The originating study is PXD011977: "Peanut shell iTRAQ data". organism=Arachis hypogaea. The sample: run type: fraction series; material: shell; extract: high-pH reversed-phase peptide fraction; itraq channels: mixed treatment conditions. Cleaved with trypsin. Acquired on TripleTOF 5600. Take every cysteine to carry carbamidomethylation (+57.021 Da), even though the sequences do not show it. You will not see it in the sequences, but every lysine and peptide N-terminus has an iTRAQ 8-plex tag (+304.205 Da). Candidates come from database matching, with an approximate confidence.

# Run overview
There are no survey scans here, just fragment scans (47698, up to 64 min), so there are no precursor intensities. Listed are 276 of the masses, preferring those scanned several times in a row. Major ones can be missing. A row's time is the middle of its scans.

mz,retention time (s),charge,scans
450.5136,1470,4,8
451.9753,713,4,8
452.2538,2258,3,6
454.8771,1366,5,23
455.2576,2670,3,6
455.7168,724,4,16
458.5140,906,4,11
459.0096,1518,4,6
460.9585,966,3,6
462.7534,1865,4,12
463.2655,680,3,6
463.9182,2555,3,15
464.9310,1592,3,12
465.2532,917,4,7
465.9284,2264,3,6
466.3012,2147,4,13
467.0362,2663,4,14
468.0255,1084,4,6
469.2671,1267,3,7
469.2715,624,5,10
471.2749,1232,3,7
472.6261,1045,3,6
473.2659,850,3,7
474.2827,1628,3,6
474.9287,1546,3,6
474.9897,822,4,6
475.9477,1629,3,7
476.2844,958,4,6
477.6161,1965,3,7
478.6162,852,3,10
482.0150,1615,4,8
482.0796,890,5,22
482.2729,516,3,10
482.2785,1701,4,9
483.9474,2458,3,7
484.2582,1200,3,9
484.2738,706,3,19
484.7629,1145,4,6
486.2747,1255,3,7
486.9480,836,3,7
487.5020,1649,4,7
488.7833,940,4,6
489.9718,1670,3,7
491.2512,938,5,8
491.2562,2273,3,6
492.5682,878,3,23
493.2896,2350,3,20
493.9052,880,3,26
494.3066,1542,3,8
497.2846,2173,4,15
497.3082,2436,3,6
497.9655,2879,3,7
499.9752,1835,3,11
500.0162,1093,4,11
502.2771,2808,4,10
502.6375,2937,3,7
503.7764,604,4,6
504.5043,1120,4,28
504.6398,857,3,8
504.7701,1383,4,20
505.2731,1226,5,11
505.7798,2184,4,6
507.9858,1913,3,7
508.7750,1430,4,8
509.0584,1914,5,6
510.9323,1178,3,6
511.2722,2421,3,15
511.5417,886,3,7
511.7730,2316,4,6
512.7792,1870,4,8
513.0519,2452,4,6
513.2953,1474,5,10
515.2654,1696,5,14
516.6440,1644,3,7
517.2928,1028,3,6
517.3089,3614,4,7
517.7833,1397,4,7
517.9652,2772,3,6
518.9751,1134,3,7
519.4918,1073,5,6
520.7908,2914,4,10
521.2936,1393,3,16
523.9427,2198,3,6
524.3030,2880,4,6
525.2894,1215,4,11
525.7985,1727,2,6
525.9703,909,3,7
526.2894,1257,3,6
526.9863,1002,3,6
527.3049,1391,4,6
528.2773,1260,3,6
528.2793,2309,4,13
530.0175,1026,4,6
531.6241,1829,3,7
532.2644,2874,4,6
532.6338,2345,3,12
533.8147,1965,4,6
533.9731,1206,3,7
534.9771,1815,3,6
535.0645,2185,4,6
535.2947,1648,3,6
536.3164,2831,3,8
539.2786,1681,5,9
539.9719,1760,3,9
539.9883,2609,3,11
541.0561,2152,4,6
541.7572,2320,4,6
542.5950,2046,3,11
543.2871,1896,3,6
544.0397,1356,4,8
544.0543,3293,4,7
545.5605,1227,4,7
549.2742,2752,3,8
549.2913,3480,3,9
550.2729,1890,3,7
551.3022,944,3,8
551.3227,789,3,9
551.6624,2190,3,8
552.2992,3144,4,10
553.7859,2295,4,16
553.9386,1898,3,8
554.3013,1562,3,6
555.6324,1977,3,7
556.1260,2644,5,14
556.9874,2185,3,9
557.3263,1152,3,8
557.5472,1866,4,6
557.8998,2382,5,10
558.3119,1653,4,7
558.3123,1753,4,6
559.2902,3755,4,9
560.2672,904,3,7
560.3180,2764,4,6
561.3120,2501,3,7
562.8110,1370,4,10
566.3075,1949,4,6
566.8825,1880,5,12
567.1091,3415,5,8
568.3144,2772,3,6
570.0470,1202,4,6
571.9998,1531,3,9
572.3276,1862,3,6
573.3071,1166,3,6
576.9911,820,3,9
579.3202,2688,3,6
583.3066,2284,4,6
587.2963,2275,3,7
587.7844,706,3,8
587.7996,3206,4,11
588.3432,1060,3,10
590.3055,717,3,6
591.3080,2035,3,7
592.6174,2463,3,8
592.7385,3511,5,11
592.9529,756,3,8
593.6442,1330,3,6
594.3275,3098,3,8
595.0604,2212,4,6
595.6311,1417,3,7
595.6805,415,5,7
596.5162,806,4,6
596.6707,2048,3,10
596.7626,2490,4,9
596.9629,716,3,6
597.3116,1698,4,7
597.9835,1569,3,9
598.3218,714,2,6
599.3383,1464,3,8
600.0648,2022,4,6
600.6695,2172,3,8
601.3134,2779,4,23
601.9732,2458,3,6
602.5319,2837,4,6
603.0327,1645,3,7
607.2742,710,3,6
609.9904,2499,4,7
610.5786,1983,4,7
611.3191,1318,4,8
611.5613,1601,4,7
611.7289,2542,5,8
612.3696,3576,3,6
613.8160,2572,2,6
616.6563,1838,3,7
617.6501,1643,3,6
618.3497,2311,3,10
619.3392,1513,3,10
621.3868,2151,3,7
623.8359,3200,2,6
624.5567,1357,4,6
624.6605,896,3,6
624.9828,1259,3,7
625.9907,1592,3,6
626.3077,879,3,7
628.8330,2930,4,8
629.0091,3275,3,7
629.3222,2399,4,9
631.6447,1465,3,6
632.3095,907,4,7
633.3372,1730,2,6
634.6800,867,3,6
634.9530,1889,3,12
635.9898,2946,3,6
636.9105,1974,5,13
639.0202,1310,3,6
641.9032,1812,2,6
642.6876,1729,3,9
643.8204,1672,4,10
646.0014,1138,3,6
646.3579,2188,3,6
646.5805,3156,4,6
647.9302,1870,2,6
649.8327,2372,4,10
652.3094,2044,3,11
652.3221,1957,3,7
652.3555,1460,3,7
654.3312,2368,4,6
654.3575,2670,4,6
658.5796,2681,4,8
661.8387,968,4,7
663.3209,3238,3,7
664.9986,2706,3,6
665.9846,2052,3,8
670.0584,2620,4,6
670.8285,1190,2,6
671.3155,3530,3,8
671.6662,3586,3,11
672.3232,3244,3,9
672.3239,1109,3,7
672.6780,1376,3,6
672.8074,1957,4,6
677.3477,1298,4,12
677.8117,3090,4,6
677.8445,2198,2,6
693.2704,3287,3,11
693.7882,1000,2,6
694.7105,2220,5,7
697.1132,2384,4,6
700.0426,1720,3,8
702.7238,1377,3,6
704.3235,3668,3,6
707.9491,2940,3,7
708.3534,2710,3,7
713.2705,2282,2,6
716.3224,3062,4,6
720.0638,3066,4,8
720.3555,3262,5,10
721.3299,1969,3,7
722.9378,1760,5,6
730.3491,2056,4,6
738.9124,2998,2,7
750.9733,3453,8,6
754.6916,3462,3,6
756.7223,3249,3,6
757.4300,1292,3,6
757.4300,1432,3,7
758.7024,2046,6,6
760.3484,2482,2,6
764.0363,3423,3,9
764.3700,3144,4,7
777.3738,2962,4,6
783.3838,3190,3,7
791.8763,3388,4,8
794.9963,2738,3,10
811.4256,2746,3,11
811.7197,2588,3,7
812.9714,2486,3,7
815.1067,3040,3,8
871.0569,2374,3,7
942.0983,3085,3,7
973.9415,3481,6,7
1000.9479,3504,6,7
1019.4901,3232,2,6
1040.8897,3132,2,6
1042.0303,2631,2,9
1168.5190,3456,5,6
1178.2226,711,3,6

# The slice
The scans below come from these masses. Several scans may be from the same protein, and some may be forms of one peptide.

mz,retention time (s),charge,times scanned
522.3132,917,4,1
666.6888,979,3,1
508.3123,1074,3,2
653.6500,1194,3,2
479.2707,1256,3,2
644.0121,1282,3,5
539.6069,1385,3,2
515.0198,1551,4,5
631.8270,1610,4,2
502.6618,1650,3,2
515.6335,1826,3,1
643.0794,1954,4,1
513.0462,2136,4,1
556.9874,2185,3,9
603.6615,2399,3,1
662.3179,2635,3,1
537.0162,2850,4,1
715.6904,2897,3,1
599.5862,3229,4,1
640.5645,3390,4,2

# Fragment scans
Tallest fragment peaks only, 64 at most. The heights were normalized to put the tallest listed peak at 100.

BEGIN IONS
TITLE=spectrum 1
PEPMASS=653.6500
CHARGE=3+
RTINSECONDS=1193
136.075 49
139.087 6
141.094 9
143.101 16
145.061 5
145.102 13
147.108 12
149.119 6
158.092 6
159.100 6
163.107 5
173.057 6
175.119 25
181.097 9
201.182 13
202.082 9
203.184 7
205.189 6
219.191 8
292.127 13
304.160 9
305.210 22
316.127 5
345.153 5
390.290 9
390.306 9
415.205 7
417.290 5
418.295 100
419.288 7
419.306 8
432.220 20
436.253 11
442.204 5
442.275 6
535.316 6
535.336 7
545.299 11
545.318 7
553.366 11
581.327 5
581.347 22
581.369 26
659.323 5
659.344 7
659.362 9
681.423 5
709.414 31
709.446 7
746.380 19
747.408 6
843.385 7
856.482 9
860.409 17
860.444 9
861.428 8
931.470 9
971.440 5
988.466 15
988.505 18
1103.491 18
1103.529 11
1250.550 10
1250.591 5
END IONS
Candidate sequences:
  IYQFN(deam)GANSNIQER (98%)
Source protein: HP domain-containing protein (Ahy_A03g015563, A0A445E0T2)
Peak identities:
* 418.30 = b1
* 136.08 = immonium Y
* 709.41 = b3
* 581.37 = b2
* 175.12 = y1
* 305.21 = whole tag
* 432.22 = y3
* 746.38 = y6
* 1103.49 = y10
* 860.41 = y7
* 988.47 = y9
* 292.13 = internal-YQ
* 545.30 = y4
* 553.37 = a2
* 931.47 = y8
* 856.48 = b4
* 202.08 = internal-NS
* 390.31 = a1
* 304.16 = y2
* 419.31 = b1 isotope
* 843.39 = y7-NH3
* 415.21 = y3-NH3
* 659.34 = y5
* 173.06 = internal-N(deam)G
* 158.09 = y1-NH3
* 1250.59 = y11
* 681.42 = a3
* 971.44 = y9-NH3
* 145.06 = internal-N(deam)G-CO
* 316.13 = internal-NSN

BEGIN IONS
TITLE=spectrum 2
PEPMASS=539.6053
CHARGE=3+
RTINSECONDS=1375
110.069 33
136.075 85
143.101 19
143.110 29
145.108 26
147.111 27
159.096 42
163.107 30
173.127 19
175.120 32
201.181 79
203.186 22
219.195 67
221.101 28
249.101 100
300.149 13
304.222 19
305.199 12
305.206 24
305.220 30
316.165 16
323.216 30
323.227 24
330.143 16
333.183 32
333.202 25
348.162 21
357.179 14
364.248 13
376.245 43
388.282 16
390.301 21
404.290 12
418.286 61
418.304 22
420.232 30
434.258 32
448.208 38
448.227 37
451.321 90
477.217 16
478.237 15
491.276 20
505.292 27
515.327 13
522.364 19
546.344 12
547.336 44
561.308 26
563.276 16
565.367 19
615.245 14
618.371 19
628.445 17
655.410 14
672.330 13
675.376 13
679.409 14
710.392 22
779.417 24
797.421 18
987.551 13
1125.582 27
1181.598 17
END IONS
Candidate sequences:
  IEYSMQLN(deam)ASR (99%)
Source protein: V-type proton ATPase subunit E (Ahy_A02g009944, A0A445EIJ9)
Peak identities:
* 136.08 = immonium Y
* 547.34 = b2
* 448.21 = y4
* 333.18 = y3
* 175.12 = y1
* 561.31 = y5
* 305.21 = whole tag
* 779.42 = b4-H2O
* 418.30 = b1
* 710.39 = b3
* 390.30 = a1
* 797.42 = b4
* 316.17 = y3-NH3
* 357.18 = internal-QLN(deam)
* 300.15 = internal-LN(deam)A
* 672.33 = y6-NH3

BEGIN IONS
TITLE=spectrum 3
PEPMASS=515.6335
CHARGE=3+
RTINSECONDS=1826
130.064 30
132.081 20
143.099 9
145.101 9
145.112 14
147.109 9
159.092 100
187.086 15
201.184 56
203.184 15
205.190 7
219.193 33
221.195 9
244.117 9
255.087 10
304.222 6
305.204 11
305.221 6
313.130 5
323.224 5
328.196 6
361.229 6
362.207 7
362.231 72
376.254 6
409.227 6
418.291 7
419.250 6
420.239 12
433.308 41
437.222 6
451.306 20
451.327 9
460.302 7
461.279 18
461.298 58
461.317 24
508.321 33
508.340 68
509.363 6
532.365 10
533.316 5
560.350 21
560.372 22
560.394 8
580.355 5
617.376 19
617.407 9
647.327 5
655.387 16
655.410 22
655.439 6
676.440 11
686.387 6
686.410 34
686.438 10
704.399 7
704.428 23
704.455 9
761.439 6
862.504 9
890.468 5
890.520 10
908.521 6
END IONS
Candidate sequences:
  GVVGSWFGK (99%)
Source protein: Pentacotripeptide-repeat region of PRORP domain-containing protein (Ahy_B09g100236, A0A444XX80)
Peak identities:
* 159.09 = immonium W
* 362.23 = b1
* 508.34 = y2
* 461.30 = b2
* 433.31 = a2
* 686.41 = b5-H2O
* 704.43 = b5
* 560.37 = b3
* 655.41 = y3
* 676.44 = a5
* 532.37 = a3
* 890.52 = b6
* 617.41 = b4
* 451.33 = y1
* 862.50 = a6
* 362.21 = y7+++
* 328.20 = y3++

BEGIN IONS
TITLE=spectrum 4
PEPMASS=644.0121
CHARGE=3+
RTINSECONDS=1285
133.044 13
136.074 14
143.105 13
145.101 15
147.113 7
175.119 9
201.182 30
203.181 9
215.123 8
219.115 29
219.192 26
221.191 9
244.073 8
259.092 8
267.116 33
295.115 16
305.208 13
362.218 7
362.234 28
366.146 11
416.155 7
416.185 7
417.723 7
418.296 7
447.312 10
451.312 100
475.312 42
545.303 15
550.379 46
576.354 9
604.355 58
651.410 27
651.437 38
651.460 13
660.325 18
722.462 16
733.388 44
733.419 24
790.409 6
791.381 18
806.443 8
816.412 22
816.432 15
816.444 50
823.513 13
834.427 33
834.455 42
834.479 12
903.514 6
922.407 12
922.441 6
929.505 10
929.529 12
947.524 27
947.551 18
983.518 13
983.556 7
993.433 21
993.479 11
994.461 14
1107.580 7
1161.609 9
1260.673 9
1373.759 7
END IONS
Candidate sequences:
  GIEETICTATVK (99%)
Source protein: Arachin 6 (A1DZF0)
Peak identities:
* 451.31 = y1
* 604.36 = b3
* 816.44 = b5-H2O
* 550.38 = y2
* 733.39 = b4
* 834.46 = b5
* 475.31 = b2
* 651.44 = y3
* 362.23 = b1
* 947.52 = b6
* 722.46 = y4
* 823.51 = y5
* 305.21 = whole tag
* 133.04 = immonium C(cam)
* 929.53 = b6-H2O
* 447.31 = a2
* 576.35 = a3
* 259.09 = internal-EE
* 806.44 = a5
* 983.56 = y6
* 1107.58 = b7

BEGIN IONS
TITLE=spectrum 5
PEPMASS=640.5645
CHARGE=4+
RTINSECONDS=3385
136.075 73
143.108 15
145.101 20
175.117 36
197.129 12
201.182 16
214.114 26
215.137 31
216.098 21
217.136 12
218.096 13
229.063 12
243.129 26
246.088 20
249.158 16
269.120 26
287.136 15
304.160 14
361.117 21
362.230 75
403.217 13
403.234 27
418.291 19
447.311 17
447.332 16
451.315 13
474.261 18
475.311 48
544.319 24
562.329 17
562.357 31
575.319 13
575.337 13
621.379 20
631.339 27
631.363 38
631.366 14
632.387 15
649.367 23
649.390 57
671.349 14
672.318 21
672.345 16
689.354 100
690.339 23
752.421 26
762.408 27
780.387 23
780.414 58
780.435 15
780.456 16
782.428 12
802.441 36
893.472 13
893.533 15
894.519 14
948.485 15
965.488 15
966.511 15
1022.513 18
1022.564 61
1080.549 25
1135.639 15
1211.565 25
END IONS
Candidate sequences:
  GLSSMIEIVNMDYINTAVER (99%)
Source protein: Putative cinnamyl alcohol dehydrogenase (Ahy_B09g099967, A0A444XVB0)
Peak identities:
* 689.35 = y6
* 362.23 = b1
* 136.08 = immonium Y
* 1022.56 = b7
* 780.41 = b5
* 649.39 = b4
* 475.31 = b2
* 175.12 = y1
* 802.44 = y7
* 215.14 = internal-IE-CO
* 562.36 = b3
* 403.23 = y3
* 762.41 = b5-H2O
* 214.11 = internal-VN
* 243.13 = internal-IE
* 752.42 = a5
* 1211.57 = y10
* 1080.55 = y9
* 544.32 = b3-H2O
* 672.32 = y6-NH3
* 361.12 = internal-NMD
* 216.10 = internal-NT
* 246.09 = internal-NM
* 621.38 = a4
* 474.26 = y4
* 447.33 = a2
* 965.49 = y8
* 893.53 = b6
* 287.14 = y2-NH3
* 1135.64 = b8
* 948.49 = y8-NH3
* 304.16 = y2
* 671.35 = y6-H2O
* 631.37 = b4-H2O
* 218.10 = internal-NM-CO
* 575.32 = y5

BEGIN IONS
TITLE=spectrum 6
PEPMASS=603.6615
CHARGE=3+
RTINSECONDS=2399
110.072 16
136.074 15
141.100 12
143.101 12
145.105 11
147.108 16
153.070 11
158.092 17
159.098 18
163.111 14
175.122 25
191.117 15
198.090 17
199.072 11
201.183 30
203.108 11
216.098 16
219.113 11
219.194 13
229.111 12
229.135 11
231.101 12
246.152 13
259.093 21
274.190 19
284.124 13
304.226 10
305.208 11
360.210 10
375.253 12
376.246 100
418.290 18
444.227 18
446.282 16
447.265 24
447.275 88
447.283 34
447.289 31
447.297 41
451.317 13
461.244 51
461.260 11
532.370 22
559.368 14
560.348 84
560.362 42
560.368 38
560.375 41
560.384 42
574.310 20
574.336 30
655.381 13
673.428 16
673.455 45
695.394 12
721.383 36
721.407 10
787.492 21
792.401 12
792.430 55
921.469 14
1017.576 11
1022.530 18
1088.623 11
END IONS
Candidate sequences:
  AAIINTEAFLTNAR (99%)
Source protein: Protein arginine N-methyltransferase (Ahy_B08g089626, A0A444XYC2)
Peak identities:
* 376.25 = b1
* 792.43 = y7
* 461.24 = y4
* 673.46 = b4
* 560.37 = b3
* 447.29 = b2
* 574.34 = y5
* 175.12 = y1
* 532.37 = a3
* 787.49 = b5
* 444.23 = y4-NH3
* 1022.53 = y9
* 158.09 = y1-NH3
* 921.47 = y8
* 246.15 = y2
* 305.21 = whole tag
* 1088.62 = b8
* 229.14 = y2-NH3
* 1017.58 = b7
* 721.41 = y6
* 360.21 = y3

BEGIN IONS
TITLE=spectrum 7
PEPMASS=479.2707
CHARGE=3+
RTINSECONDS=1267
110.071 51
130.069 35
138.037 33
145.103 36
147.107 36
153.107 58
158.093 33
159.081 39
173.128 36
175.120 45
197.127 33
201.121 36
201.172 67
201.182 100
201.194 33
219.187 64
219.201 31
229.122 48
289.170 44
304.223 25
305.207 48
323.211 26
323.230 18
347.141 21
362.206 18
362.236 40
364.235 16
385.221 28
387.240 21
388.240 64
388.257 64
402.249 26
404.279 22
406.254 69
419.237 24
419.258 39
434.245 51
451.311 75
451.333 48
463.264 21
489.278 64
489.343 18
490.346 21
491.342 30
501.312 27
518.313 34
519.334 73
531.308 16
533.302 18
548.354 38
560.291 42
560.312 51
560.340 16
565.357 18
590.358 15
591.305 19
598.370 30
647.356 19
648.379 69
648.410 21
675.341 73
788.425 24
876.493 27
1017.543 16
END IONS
Candidate sequences:
  TIELDASLGGR (99%)
Source protein: a variant or close relative of HP domain-containing protein (Ahy_A03g015563, A0A445E0T2)
Peak identities:
* 675.34 = y7
* 519.33 = b2
* 648.38 = b3
* 406.25 = b1
* 489.28 = y5
* 560.31 = y6
* 305.21 = whole tag
* 175.12 = y1
* 289.17 = y3
* 158.09 = y1-NH3
* 491.34 = a2
* 385.22 = y4-NH3
* 876.49 = b5
* 402.25 = y4
* 788.43 = y8

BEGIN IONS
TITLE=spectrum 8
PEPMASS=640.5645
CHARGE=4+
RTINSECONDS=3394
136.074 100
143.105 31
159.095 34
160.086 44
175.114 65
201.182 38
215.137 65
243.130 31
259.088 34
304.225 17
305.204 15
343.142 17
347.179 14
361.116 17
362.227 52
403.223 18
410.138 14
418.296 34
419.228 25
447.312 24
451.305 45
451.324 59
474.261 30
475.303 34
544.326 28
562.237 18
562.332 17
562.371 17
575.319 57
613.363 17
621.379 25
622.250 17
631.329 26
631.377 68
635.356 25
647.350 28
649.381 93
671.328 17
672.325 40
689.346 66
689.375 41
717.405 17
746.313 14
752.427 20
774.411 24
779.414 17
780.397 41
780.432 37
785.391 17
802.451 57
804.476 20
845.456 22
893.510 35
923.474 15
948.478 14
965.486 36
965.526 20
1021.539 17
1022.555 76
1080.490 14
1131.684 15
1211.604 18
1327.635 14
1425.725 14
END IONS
Same precursor as scan 5 and at about the same time. The peaks in common include scan 5's b5, b7, y1, y4, y5, y6, y7 and y8.
Candidate sequences:
  GLSSMIEIVNMDYINTAVER (99%)
Source protein: Putative cinnamyl alcohol dehydrogenase (Ahy_B09g099967, A0A444XVB0)
Peak identities:
* 136.07 = immonium Y
* 649.38 = b4
* 1022.56 = b7
* 631.38 = b4-H2O
* 689.35 = y6
* 175.11 = y1
* 215.14 = internal-IE-CO
* 575.32 = y5
* 802.45 = y7
* 362.23 = b1
* 672.33 = y6-NH3
* 780.43 = b5
* 965.49 = y8
* 893.51 = b6
* 475.30 = b2
* 243.13 = internal-IE
* 474.26 = y4
* 544.33 = b3-H2O
* 621.38 = a4
* 447.31 = a2
* 752.43 = a5
* 1211.60 = y10
* 403.22 = y3
* 562.33 = b3
* 785.39 = y7-NH3
* 671.33 = y6-H2O
* 361.12 = internal-NMD
* 305.20 = whole tag
* 1080.49 = y9
* 410.14 = internal-MDY
* 948.48 = y8-NH3

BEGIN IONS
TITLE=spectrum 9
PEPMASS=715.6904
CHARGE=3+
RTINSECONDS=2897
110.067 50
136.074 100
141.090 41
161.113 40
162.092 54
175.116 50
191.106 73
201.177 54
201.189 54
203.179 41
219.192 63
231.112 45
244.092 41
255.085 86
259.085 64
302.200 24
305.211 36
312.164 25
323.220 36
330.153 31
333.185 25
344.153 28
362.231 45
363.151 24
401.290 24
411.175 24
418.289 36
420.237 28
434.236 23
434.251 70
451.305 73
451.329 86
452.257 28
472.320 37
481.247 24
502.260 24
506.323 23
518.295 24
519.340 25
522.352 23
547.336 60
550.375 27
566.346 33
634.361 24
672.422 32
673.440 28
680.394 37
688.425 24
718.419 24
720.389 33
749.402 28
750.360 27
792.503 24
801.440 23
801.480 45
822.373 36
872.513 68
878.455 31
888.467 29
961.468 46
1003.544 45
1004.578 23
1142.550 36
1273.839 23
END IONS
Candidate sequences:
  EISDETYMAESIALIR (99%)
Source protein: HP domain-containing protein (Ahy_A03g015563, A0A445E0T2)
Peak identities:
* 136.07 = immonium Y
* 434.25 = b1
* 872.51 = y8
* 547.34 = b2
* 175.12 = y1
* 961.47 = b6-H2O
* 801.48 = y7
* 1003.54 = y9
* 472.32 = y4
* 305.21 = whole tag
* 1142.55 = b7
* 672.42 = y6
* 878.46 = b5
* 749.40 = b4
* 519.34 = a2
* 401.29 = y3
* 634.36 = b3
* 502.26 = y9++

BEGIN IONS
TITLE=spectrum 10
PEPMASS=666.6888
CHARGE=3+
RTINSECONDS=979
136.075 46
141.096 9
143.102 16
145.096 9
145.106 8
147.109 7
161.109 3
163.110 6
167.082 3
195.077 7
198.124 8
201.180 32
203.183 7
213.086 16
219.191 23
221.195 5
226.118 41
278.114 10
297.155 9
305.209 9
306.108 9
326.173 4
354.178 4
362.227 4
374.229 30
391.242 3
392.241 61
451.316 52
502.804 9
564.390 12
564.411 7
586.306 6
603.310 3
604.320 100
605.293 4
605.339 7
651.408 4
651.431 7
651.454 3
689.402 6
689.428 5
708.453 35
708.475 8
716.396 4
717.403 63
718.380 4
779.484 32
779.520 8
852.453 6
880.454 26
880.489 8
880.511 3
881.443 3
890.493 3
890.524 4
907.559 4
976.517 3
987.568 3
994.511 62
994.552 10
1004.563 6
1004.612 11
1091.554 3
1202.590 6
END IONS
Candidate sequences:
  SPDIYNPQAGSLK (99%)
Source protein: Arachin 6 (A1DZF0)
Peak identities:
* 604.32 = b3
* 717.40 = b4
* 994.51 = b6
* 392.24 = b1
* 451.32 = y1
* 136.08 = immonium Y
* 226.12 = internal-PQ
* 708.45 = y4
* 779.48 = y5
* 213.09 = internal-PD
* 1004.61 = y7
* 278.11 = internal-YN
* 502.80 = y7++
* 297.16 = internal-PQA
* 305.21 = whole tag
* 880.49 = b5
* 198.12 = internal-PQ-CO
* 564.41 = y2
* 651.43 = y3
* 689.40 = a4
* 586.31 = b3-H2O
* 1202.59 = b8-NH3
* 326.17 = internal-PDI
* 354.18 = internal-PQAG
* 907.56 = y6
* 890.52 = y6-NH3
* 987.57 = y7-NH3
* 1091.55 = b7
* 976.52 = b6-H2O

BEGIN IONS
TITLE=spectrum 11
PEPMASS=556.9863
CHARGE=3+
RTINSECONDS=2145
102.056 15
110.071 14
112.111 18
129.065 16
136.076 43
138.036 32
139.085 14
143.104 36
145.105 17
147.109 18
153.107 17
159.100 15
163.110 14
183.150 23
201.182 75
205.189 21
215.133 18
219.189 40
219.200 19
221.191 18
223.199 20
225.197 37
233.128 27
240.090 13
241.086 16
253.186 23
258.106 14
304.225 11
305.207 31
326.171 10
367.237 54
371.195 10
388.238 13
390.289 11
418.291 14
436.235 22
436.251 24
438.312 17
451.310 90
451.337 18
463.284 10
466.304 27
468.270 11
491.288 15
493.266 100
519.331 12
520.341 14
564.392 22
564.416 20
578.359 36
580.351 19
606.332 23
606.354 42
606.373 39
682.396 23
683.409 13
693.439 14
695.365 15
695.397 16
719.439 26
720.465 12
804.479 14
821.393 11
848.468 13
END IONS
Candidate sequences:
  MGIIEQELK (99%)
Source protein: 40S ribosomal protein (Ahy_A10g047548, A0A444X8I3)
Peak identities:
* 493.27 = b2
* 451.31 = y1
* 606.35 = b3
* 578.36 = a3
* 305.21 = whole tag
* 719.44 = b4
* 436.25 = b1
* 564.39 = y2
* 580.35 = y7-NH3++
* 102.06 = immonium E
* 804.48 = y4-NH3
* 693.44 = y3
* 848.47 = b5

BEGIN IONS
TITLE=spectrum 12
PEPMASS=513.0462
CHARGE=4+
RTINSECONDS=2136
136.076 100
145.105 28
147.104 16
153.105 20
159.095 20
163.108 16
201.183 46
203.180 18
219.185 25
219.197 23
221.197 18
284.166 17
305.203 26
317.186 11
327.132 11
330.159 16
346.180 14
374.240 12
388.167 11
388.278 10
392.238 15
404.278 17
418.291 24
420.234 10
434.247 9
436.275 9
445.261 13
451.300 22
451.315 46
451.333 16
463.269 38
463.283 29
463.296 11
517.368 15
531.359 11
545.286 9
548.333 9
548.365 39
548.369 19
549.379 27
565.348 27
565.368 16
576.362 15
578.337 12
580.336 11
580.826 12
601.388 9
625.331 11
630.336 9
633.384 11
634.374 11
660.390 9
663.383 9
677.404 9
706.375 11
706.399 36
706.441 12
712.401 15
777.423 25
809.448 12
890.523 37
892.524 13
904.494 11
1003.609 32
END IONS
Candidate sequences:
  SAIGSGLIYYGIPK via the M+2 peak (99%)
Source protein: Long-chain-fatty-acid--CoA ligase (Ahy_B05g078614, A0A444Z7I1)
Peak identities:
* 136.08 = immonium Y
* 451.32 = y1
* 890.52 = b7
* 1003.61 = b8
* 463.28 = b2
* 549.38 = y2 isotope
* 777.42 = b6
* 548.37 = y2
* 392.24 = b1
* 576.36 = b3
* 445.26 = b2-H2O
* 633.38 = b4

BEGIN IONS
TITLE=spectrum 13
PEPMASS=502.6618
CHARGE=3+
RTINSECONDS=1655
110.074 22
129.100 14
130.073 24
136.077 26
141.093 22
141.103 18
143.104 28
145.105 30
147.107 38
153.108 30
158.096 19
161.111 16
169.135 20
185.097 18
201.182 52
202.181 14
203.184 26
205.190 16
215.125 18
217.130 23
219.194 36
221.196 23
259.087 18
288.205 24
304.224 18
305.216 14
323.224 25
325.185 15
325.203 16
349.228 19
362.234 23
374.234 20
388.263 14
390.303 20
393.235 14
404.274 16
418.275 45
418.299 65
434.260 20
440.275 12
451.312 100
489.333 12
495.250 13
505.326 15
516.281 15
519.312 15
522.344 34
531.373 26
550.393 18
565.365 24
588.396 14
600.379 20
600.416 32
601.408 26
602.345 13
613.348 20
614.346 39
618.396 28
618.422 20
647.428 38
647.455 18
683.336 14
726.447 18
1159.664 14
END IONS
Candidate sequences:
  ILSLQPVK (99%)
Source protein: fructose-bisphosphatase (Ahy_B03g063337, A0A444ZWW0)
Peak identities:
* 451.31 = y1
* 418.30 = b1
* 647.43 = y3
* 600.42 = b3-H2O
* 531.37 = b2
* 618.42 = b3
* 390.30 = a1
* 550.39 = y2
* 325.19 = internal-QPV
* 305.22 = whole tag
* 388.26 = y4++

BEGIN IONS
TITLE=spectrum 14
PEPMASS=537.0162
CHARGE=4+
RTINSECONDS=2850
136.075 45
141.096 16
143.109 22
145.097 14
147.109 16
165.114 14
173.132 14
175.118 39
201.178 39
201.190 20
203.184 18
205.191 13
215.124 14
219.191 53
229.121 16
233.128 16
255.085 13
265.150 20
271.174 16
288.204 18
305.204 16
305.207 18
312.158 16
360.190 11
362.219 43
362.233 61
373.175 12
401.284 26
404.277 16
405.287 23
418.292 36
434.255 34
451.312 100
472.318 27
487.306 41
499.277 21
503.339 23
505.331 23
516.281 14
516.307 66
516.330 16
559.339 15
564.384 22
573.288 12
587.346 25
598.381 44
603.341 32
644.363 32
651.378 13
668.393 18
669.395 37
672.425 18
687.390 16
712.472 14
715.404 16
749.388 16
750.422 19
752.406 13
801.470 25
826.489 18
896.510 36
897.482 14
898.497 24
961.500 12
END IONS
The same neutral mass as scan 9, in a different charge state. The peaks in common include scan 9's b1, b4, y1, y3, y4, y6 and y7.
Candidate sequences:
  EISDETYMAESIALIR (99%)
Source protein: HP domain-containing protein (Ahy_A03g015563, A0A445E0T2)
Peak identities:
* 136.08 = immonium Y
* 175.12 = y1
* 434.26 = b1
* 472.32 = y4
* 401.28 = y3
* 801.47 = y7
* 305.21 = whole tag
* 288.20 = y2
* 672.43 = y6
* 749.39 = b4
* 271.17 = y2-NH3
* 961.50 = b6-H2O

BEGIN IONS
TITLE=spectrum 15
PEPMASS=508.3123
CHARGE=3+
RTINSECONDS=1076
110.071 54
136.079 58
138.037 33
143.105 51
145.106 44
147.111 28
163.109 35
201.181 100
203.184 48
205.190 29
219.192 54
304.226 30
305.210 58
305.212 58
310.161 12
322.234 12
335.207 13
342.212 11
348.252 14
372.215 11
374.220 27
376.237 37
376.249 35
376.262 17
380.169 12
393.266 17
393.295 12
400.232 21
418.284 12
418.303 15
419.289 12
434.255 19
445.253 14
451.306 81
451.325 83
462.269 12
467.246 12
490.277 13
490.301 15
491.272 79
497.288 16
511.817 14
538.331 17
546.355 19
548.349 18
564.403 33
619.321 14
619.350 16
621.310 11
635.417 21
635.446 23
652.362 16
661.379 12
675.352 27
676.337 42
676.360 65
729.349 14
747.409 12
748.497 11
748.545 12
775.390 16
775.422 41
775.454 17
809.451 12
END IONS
Candidate sequences:
  ADQGVLALK (99%)
Source protein: Eukaryotic translation initiation factor 3 subunit H (Ahy_Scaffold8g108563, A0A444WNH7)
Peak identities:
* 451.33 = y1
* 491.27 = b2
* 676.36 = b4
* 305.21 = whole tag
* 775.42 = b5
* 376.25 = b1
* 564.40 = y2
* 635.45 = y3
* 619.32 = b3
* 348.25 = a1
* 748.55 = y4

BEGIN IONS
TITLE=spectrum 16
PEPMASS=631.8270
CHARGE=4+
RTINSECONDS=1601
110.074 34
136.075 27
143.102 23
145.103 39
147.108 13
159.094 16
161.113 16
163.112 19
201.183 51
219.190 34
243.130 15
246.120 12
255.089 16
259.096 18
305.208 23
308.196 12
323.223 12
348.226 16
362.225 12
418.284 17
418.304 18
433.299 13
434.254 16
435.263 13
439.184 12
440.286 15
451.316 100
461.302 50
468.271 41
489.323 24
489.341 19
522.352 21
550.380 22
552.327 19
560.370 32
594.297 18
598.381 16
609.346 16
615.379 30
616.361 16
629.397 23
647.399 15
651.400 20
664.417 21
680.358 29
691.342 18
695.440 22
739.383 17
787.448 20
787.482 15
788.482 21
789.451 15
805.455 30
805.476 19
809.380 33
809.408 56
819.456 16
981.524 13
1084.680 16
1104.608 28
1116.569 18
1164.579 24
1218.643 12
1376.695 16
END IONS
Candidate sequences:
  LAASASIETSADPFAHEAK (99%)
Source protein: Ribonuclease (Ahy_A08g041069, A0A445C1J4)
Peak identities:
* 451.32 = y1
* 110.07 = immonium H
* 560.37 = b3
* 680.36 = y10-NH3++
* 305.21 = whole tag
* 629.40 = b4-H2O
* 788.48 = y4
* 522.35 = y2
* 651.40 = y3
* 787.45 = b6-H2O
* 489.34 = b2
* 552.33 = y7++
* 805.48 = b6
* 418.30 = b1
* 739.38 = y11++
* 1376.70 = y10
* 647.40 = b4
* 1218.64 = y8

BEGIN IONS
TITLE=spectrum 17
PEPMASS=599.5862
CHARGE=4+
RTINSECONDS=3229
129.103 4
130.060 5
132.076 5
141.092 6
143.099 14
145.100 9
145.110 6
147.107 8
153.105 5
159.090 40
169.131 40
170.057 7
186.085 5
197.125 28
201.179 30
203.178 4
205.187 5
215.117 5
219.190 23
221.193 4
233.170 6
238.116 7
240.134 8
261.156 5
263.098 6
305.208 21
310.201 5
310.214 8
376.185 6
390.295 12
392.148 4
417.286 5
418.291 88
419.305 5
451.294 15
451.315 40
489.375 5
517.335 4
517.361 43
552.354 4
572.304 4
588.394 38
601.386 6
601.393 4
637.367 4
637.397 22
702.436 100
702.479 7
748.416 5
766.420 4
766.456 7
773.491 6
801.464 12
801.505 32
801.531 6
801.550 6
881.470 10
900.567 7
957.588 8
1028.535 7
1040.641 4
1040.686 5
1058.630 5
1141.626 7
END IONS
Candidate sequences:
  IVANVVGTPVLFDEWK (99%)
Source protein: Aspartate aminotransferase (Ahy_B06g085641, A0A444YV53)
Peak identities:
* 702.44 = b4
* 418.29 = b1
* 517.36 = b2
* 451.32 = y1
* 159.09 = immonium W
* 169.13 = internal-PV-CO
* 588.39 = b3
* 801.51 = b5
* 197.13 = internal-PV
* 637.40 = y2
* 305.21 = whole tag
* 390.30 = a1
* 881.47 = y4
* 310.21 = internal-PVL
* 957.59 = b7
* 766.46 = y3
* 1028.54 = y5
* 1141.63 = y6
* 900.57 = b6
* 263.10 = internal-FD
* 376.19 = internal-LFD
* 186.09 = internal-AN
* 1058.63 = b8
* 261.16 = internal-LF
* 489.38 = a2
* 748.42 = y10++
* 572.30 = internal-PVLFD
* 1040.64 = b8-H2O
* 392.15 = internal-FDE

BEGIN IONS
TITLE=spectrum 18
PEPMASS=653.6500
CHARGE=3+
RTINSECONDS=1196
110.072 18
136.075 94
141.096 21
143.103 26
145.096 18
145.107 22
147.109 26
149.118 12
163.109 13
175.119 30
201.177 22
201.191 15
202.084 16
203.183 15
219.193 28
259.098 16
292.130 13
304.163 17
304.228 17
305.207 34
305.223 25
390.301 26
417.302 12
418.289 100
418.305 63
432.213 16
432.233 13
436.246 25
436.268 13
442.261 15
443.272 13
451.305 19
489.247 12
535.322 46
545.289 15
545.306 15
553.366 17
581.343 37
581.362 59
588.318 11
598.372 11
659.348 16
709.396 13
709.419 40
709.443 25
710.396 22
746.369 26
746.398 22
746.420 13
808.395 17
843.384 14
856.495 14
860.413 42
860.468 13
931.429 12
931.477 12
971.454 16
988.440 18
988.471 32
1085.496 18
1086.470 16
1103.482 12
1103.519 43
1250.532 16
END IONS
Same precursor as scan 1 and at about the same time. The peaks in common include that scan's y2, y3, y4, y5, y6, y7, y8 and y9.
Candidate sequences:
  IYQFN(deam)GANSNIQER (95%)
Source protein: HP domain-containing protein (Ahy_A03g015563, A0A445E0T2)
Peak identities:
* 418.29 = b1
* 136.08 = immonium Y
* 581.36 = b2
* 1103.52 = y10
* 860.41 = y7
* 709.42 = b3
* 988.47 = y9
* 175.12 = y1
* 746.37 = y6
* 390.30 = a1
* 1085.50 = y10-H2O
* 553.37 = a2
* 304.16 = y2
* 432.21 = y3
* 202.08 = internal-NS
* 659.35 = y5
* 1250.53 = y11
* 1086.47 = y10-NH3
* 971.45 = y9-NH3
* 545.31 = y4
* 843.38 = y7-NH3
* 856.50 = b4
* 292.13 = internal-YQ
* 931.48 = y8

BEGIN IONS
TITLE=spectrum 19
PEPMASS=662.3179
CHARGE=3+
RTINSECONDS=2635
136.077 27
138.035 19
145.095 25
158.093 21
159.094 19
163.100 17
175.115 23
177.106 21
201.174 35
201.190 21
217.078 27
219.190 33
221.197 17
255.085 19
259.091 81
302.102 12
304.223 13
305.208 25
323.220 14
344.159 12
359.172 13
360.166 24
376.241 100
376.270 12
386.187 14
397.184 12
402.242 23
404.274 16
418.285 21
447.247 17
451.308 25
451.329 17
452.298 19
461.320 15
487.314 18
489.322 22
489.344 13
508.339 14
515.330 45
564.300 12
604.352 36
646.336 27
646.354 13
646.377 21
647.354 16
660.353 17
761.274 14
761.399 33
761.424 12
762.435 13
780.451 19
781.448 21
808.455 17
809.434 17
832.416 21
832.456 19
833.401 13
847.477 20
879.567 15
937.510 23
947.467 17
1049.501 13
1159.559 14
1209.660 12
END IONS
Candidate sequences:
  ALDGFETDADMLNIR (99%)
Source protein: t-SNARE coiled-coil homology domain-containing protein (Ahy_B10g100401, A0A444WWP0)
Peak identities:
* 376.24 = b1
* 515.33 = y4
* 604.35 = b3
* 761.40 = y6
* 305.21 = whole tag
* 402.24 = y3
* 937.51 = b6
* 175.12 = y1
* 158.09 = y1-NH3
* 646.38 = y5
* 832.42 = y7
* 780.45 = a5
* 947.47 = y8
* 808.46 = b5
* 1159.56 = y10-H2O
* 359.17 = internal-MLN
* 489.34 = b2
* 302.10 = internal-DAD

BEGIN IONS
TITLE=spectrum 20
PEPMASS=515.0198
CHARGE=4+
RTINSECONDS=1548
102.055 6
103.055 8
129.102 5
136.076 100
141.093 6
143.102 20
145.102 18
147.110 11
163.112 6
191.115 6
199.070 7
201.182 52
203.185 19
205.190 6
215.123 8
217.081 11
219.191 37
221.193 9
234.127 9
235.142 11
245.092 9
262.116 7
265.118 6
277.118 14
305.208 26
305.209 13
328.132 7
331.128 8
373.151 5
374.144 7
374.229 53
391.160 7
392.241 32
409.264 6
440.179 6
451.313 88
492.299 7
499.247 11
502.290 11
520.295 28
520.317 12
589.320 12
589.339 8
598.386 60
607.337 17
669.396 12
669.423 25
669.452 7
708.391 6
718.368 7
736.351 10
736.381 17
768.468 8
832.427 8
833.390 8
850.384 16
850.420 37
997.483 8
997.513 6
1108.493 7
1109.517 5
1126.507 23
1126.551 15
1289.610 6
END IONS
Candidate sequences:
  SQSENFEYVAFK (99%)
Source protein: Arachin 6 (A1DZF0)
Peak identities:
* 136.08 = immonium Y
* 451.31 = y1
* 598.39 = y2
* 850.42 = b5
* 392.24 = b1
* 520.30 = b2
* 669.42 = y3
* 736.38 = b4
* 607.34 = b3
* 1126.55 = b7
* 277.12 = internal-FE
* 305.21 = whole tag
* 589.32 = b3-H2O
* 502.29 = b2-H2O
* 217.08 = internal-SE
* 234.13 = internal-NF-CO
* 833.39 = b5-NH3
* 997.48 = b6
* 768.47 = y4
* 331.13 = internal-SEN
* 832.43 = b5-H2O
* 391.16 = internal-ENF
* 199.07 = internal-SE-H2O
* 262.12 = internal-NF
* 492.30 = a2
* 718.37 = b4-H2O
* 1108.49 = b7-H2O
* 102.06 = immonium E
* 1289.61 = b8
* 440.18 = internal-FEY
* 708.39 = a4
* 1109.52 = b7-NH3
* 373.15 = internal-ENF-H2O

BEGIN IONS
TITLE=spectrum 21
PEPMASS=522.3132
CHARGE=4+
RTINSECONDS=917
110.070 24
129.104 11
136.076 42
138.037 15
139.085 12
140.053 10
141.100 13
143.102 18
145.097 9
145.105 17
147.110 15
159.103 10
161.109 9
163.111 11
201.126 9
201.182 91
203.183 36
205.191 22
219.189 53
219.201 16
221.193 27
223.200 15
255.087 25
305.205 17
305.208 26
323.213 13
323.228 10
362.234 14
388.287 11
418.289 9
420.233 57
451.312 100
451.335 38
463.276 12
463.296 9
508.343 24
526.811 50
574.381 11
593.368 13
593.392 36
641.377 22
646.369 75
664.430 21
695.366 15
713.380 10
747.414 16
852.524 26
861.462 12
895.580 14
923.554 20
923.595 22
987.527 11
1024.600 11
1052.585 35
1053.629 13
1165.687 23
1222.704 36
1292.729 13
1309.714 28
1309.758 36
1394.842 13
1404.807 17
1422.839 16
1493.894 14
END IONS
Candidate sequences:
  DKAELGSLAAAK (99%)
Source protein: a variant or close relative of Carbonic anhydrase (Ahy_B03g062761, A0A444ZV68)
Peak identities:
* 451.31 = y1
* 646.37 = b7-H2O++
* 420.23 = b1
* 526.81 = b4++
* 1222.70 = b6
* 1309.76 = b7
* 593.39 = y3
* 1052.59 = b4
* 305.21 = whole tag
* 852.52 = b2
* 1165.69 = b5
* 923.60 = b3
* 664.43 = y4
* 1404.81 = b8-H2O
* 1422.84 = b8
* 747.41 = b9++
* 895.58 = a3
* 1493.89 = b9
* 1394.84 = a8
* 1292.73 = b7-NH3
* 201.13 = internal-SL

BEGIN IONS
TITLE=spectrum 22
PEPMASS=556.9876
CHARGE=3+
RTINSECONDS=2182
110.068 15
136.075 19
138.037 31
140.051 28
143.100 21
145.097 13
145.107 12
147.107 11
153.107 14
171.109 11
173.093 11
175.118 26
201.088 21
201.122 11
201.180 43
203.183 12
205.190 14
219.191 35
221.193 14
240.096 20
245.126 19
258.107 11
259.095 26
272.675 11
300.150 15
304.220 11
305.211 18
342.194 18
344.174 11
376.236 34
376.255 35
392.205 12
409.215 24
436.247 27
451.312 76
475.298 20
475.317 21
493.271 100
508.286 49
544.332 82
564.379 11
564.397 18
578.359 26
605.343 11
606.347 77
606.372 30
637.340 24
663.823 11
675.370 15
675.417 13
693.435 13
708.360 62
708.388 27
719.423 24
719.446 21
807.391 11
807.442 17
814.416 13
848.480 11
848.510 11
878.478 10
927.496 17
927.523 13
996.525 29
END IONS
The same precursor as scan 11. The peaks in common include that scan's b1, b2, b3, b4, b5, y1, y2 and y3.
Candidate sequences:
  MGIIEQELK (99%)
Source protein: 40S ribosomal protein (Ahy_A10g047548, A0A444X8I3)
Peak identities:
* 493.27 = b2
* 606.35 = b3
* 451.31 = y1
* 436.25 = b1
* 578.36 = a3
* 719.45 = b4
* 564.40 = y2
* 305.21 = whole tag
* 693.44 = y3
* 675.42 = y3-H2O
* 848.48 = b5

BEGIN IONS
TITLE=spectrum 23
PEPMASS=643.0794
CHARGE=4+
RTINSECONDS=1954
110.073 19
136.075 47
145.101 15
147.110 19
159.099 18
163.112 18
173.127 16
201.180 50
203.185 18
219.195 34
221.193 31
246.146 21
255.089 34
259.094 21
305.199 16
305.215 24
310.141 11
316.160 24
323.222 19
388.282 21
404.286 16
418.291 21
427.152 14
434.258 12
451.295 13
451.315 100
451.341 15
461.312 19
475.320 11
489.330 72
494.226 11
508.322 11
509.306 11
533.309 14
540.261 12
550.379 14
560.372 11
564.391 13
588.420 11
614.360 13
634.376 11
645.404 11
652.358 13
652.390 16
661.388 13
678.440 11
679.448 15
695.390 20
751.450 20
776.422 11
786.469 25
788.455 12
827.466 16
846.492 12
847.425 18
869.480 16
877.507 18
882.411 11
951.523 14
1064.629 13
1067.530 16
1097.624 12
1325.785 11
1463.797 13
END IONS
Candidate sequences:
  LAVESFLSDSHSDPETVK (99%)
Source protein: Geranylgeranyl transferase type-2 subunit alpha (Ahy_B09g095724, A0A444XFV8)
Peak identities:
* 451.32 = y1
* 489.33 = b2
* 786.47 = b5-H2O
* 305.22 = whole tag
* 418.29 = b1
* 110.07 = immonium H
* 877.51 = y5
* 1067.53 = y17-H2O++
* 951.52 = b6
* 427.15 = internal-SDSH
* 550.38 = y2
* 652.36 = y9++
* 1064.63 = b7
* 540.26 = y12+++
* 634.38 = y3-NH3
* 588.42 = b3

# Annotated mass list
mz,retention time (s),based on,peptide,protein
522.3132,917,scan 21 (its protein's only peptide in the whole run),DKAELGSLAAAK,a variant or close relative of Carbonic anhydrase (A0A444ZV68) (rests on one peptide)
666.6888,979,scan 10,SPDIYNPQAGSLK,Arachin 6 (A1DZF0)
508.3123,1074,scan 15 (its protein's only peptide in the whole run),ADQGVLALK,Eukaryotic translation initiation factor 3 subunit H (A0A444WNH7) (rests on one peptide)
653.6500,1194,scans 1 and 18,IYQFN(deam)GANSNIQER,HP domain-containing protein (A0A445E0T2)
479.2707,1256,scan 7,TIELDASLGGR,a variant or close relative of HP domain-containing protein (A0A445E0T2)
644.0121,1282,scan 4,GIEETICTATVK,Arachin 6 (A1DZF0)
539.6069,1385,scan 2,IEYSMQLN(deam)ASR,V-type proton ATPase subunit E (A0A445EIJ9)
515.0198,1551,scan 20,SQSENFEYVAFK,Arachin 6 (A1DZF0)
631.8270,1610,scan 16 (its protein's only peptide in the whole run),LAASASIETSADPFAHEAK,Ribonuclease (A0A445C1J4) (rests on one peptide)
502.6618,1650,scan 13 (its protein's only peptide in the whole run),ILSLQPVK,fructose-bisphosphatase (A0A444ZWW0) (rests on one peptide)
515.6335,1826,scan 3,GVVGSWFGK,Pentacotripeptide-repeat region of PRORP domain-containing protein (A0A444XX80)
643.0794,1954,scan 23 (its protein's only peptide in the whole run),LAVESFLSDSHSDPETVK,Geranylgeranyl transferase type-2 subunit alpha (A0A444XFV8) (rests on one peptide)
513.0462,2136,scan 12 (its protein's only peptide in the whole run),SAIGSGLIYYGIPK via the M+2 peak,Long-chain-fatty-acid--CoA ligase (A0A444Z7I1) (rests on one peptide)
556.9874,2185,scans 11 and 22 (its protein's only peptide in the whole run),MGIIEQELK,40S ribosomal protein (A0A444X8I3) (rests on one peptide)
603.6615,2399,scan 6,AAIINTEAFLTNAR,Protein arginine N-methyltransferase (A0A444XYC2)
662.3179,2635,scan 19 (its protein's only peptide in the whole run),ALDGFETDADMLNIR,t-SNARE coiled-coil homology domain-containing protein (A0A444WWP0) (rests on one peptide)
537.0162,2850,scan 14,EISDETYMAESIALIR,HP domain-containing protein (A0A445E0T2)
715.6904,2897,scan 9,EISDETYMAESIALIR,HP domain-containing protein (A0A445E0T2)
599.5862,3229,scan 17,IVANVVGTPVLFDEWK,Aspartate aminotransferase (A0A444YV53)
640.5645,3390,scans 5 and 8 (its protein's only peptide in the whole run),GLSSMIEIVNMDYINTAVER,Putative cinnamyl alcohol dehydrogenase (A0A444XVB0) (rests on one peptide)

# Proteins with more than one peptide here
- Scans 1, 7, 9, 14 and 18: 3 peptides of HP domain-containing protein (Ahy_A03g015563, A0A445E0T2) or of its close relatives.
- Scans 4, 10 and 20: 3 peptides of Arachin 6 (A1DZF0). These scans cover residues 345-356, 364-376 and 458-469 of its 529 residues.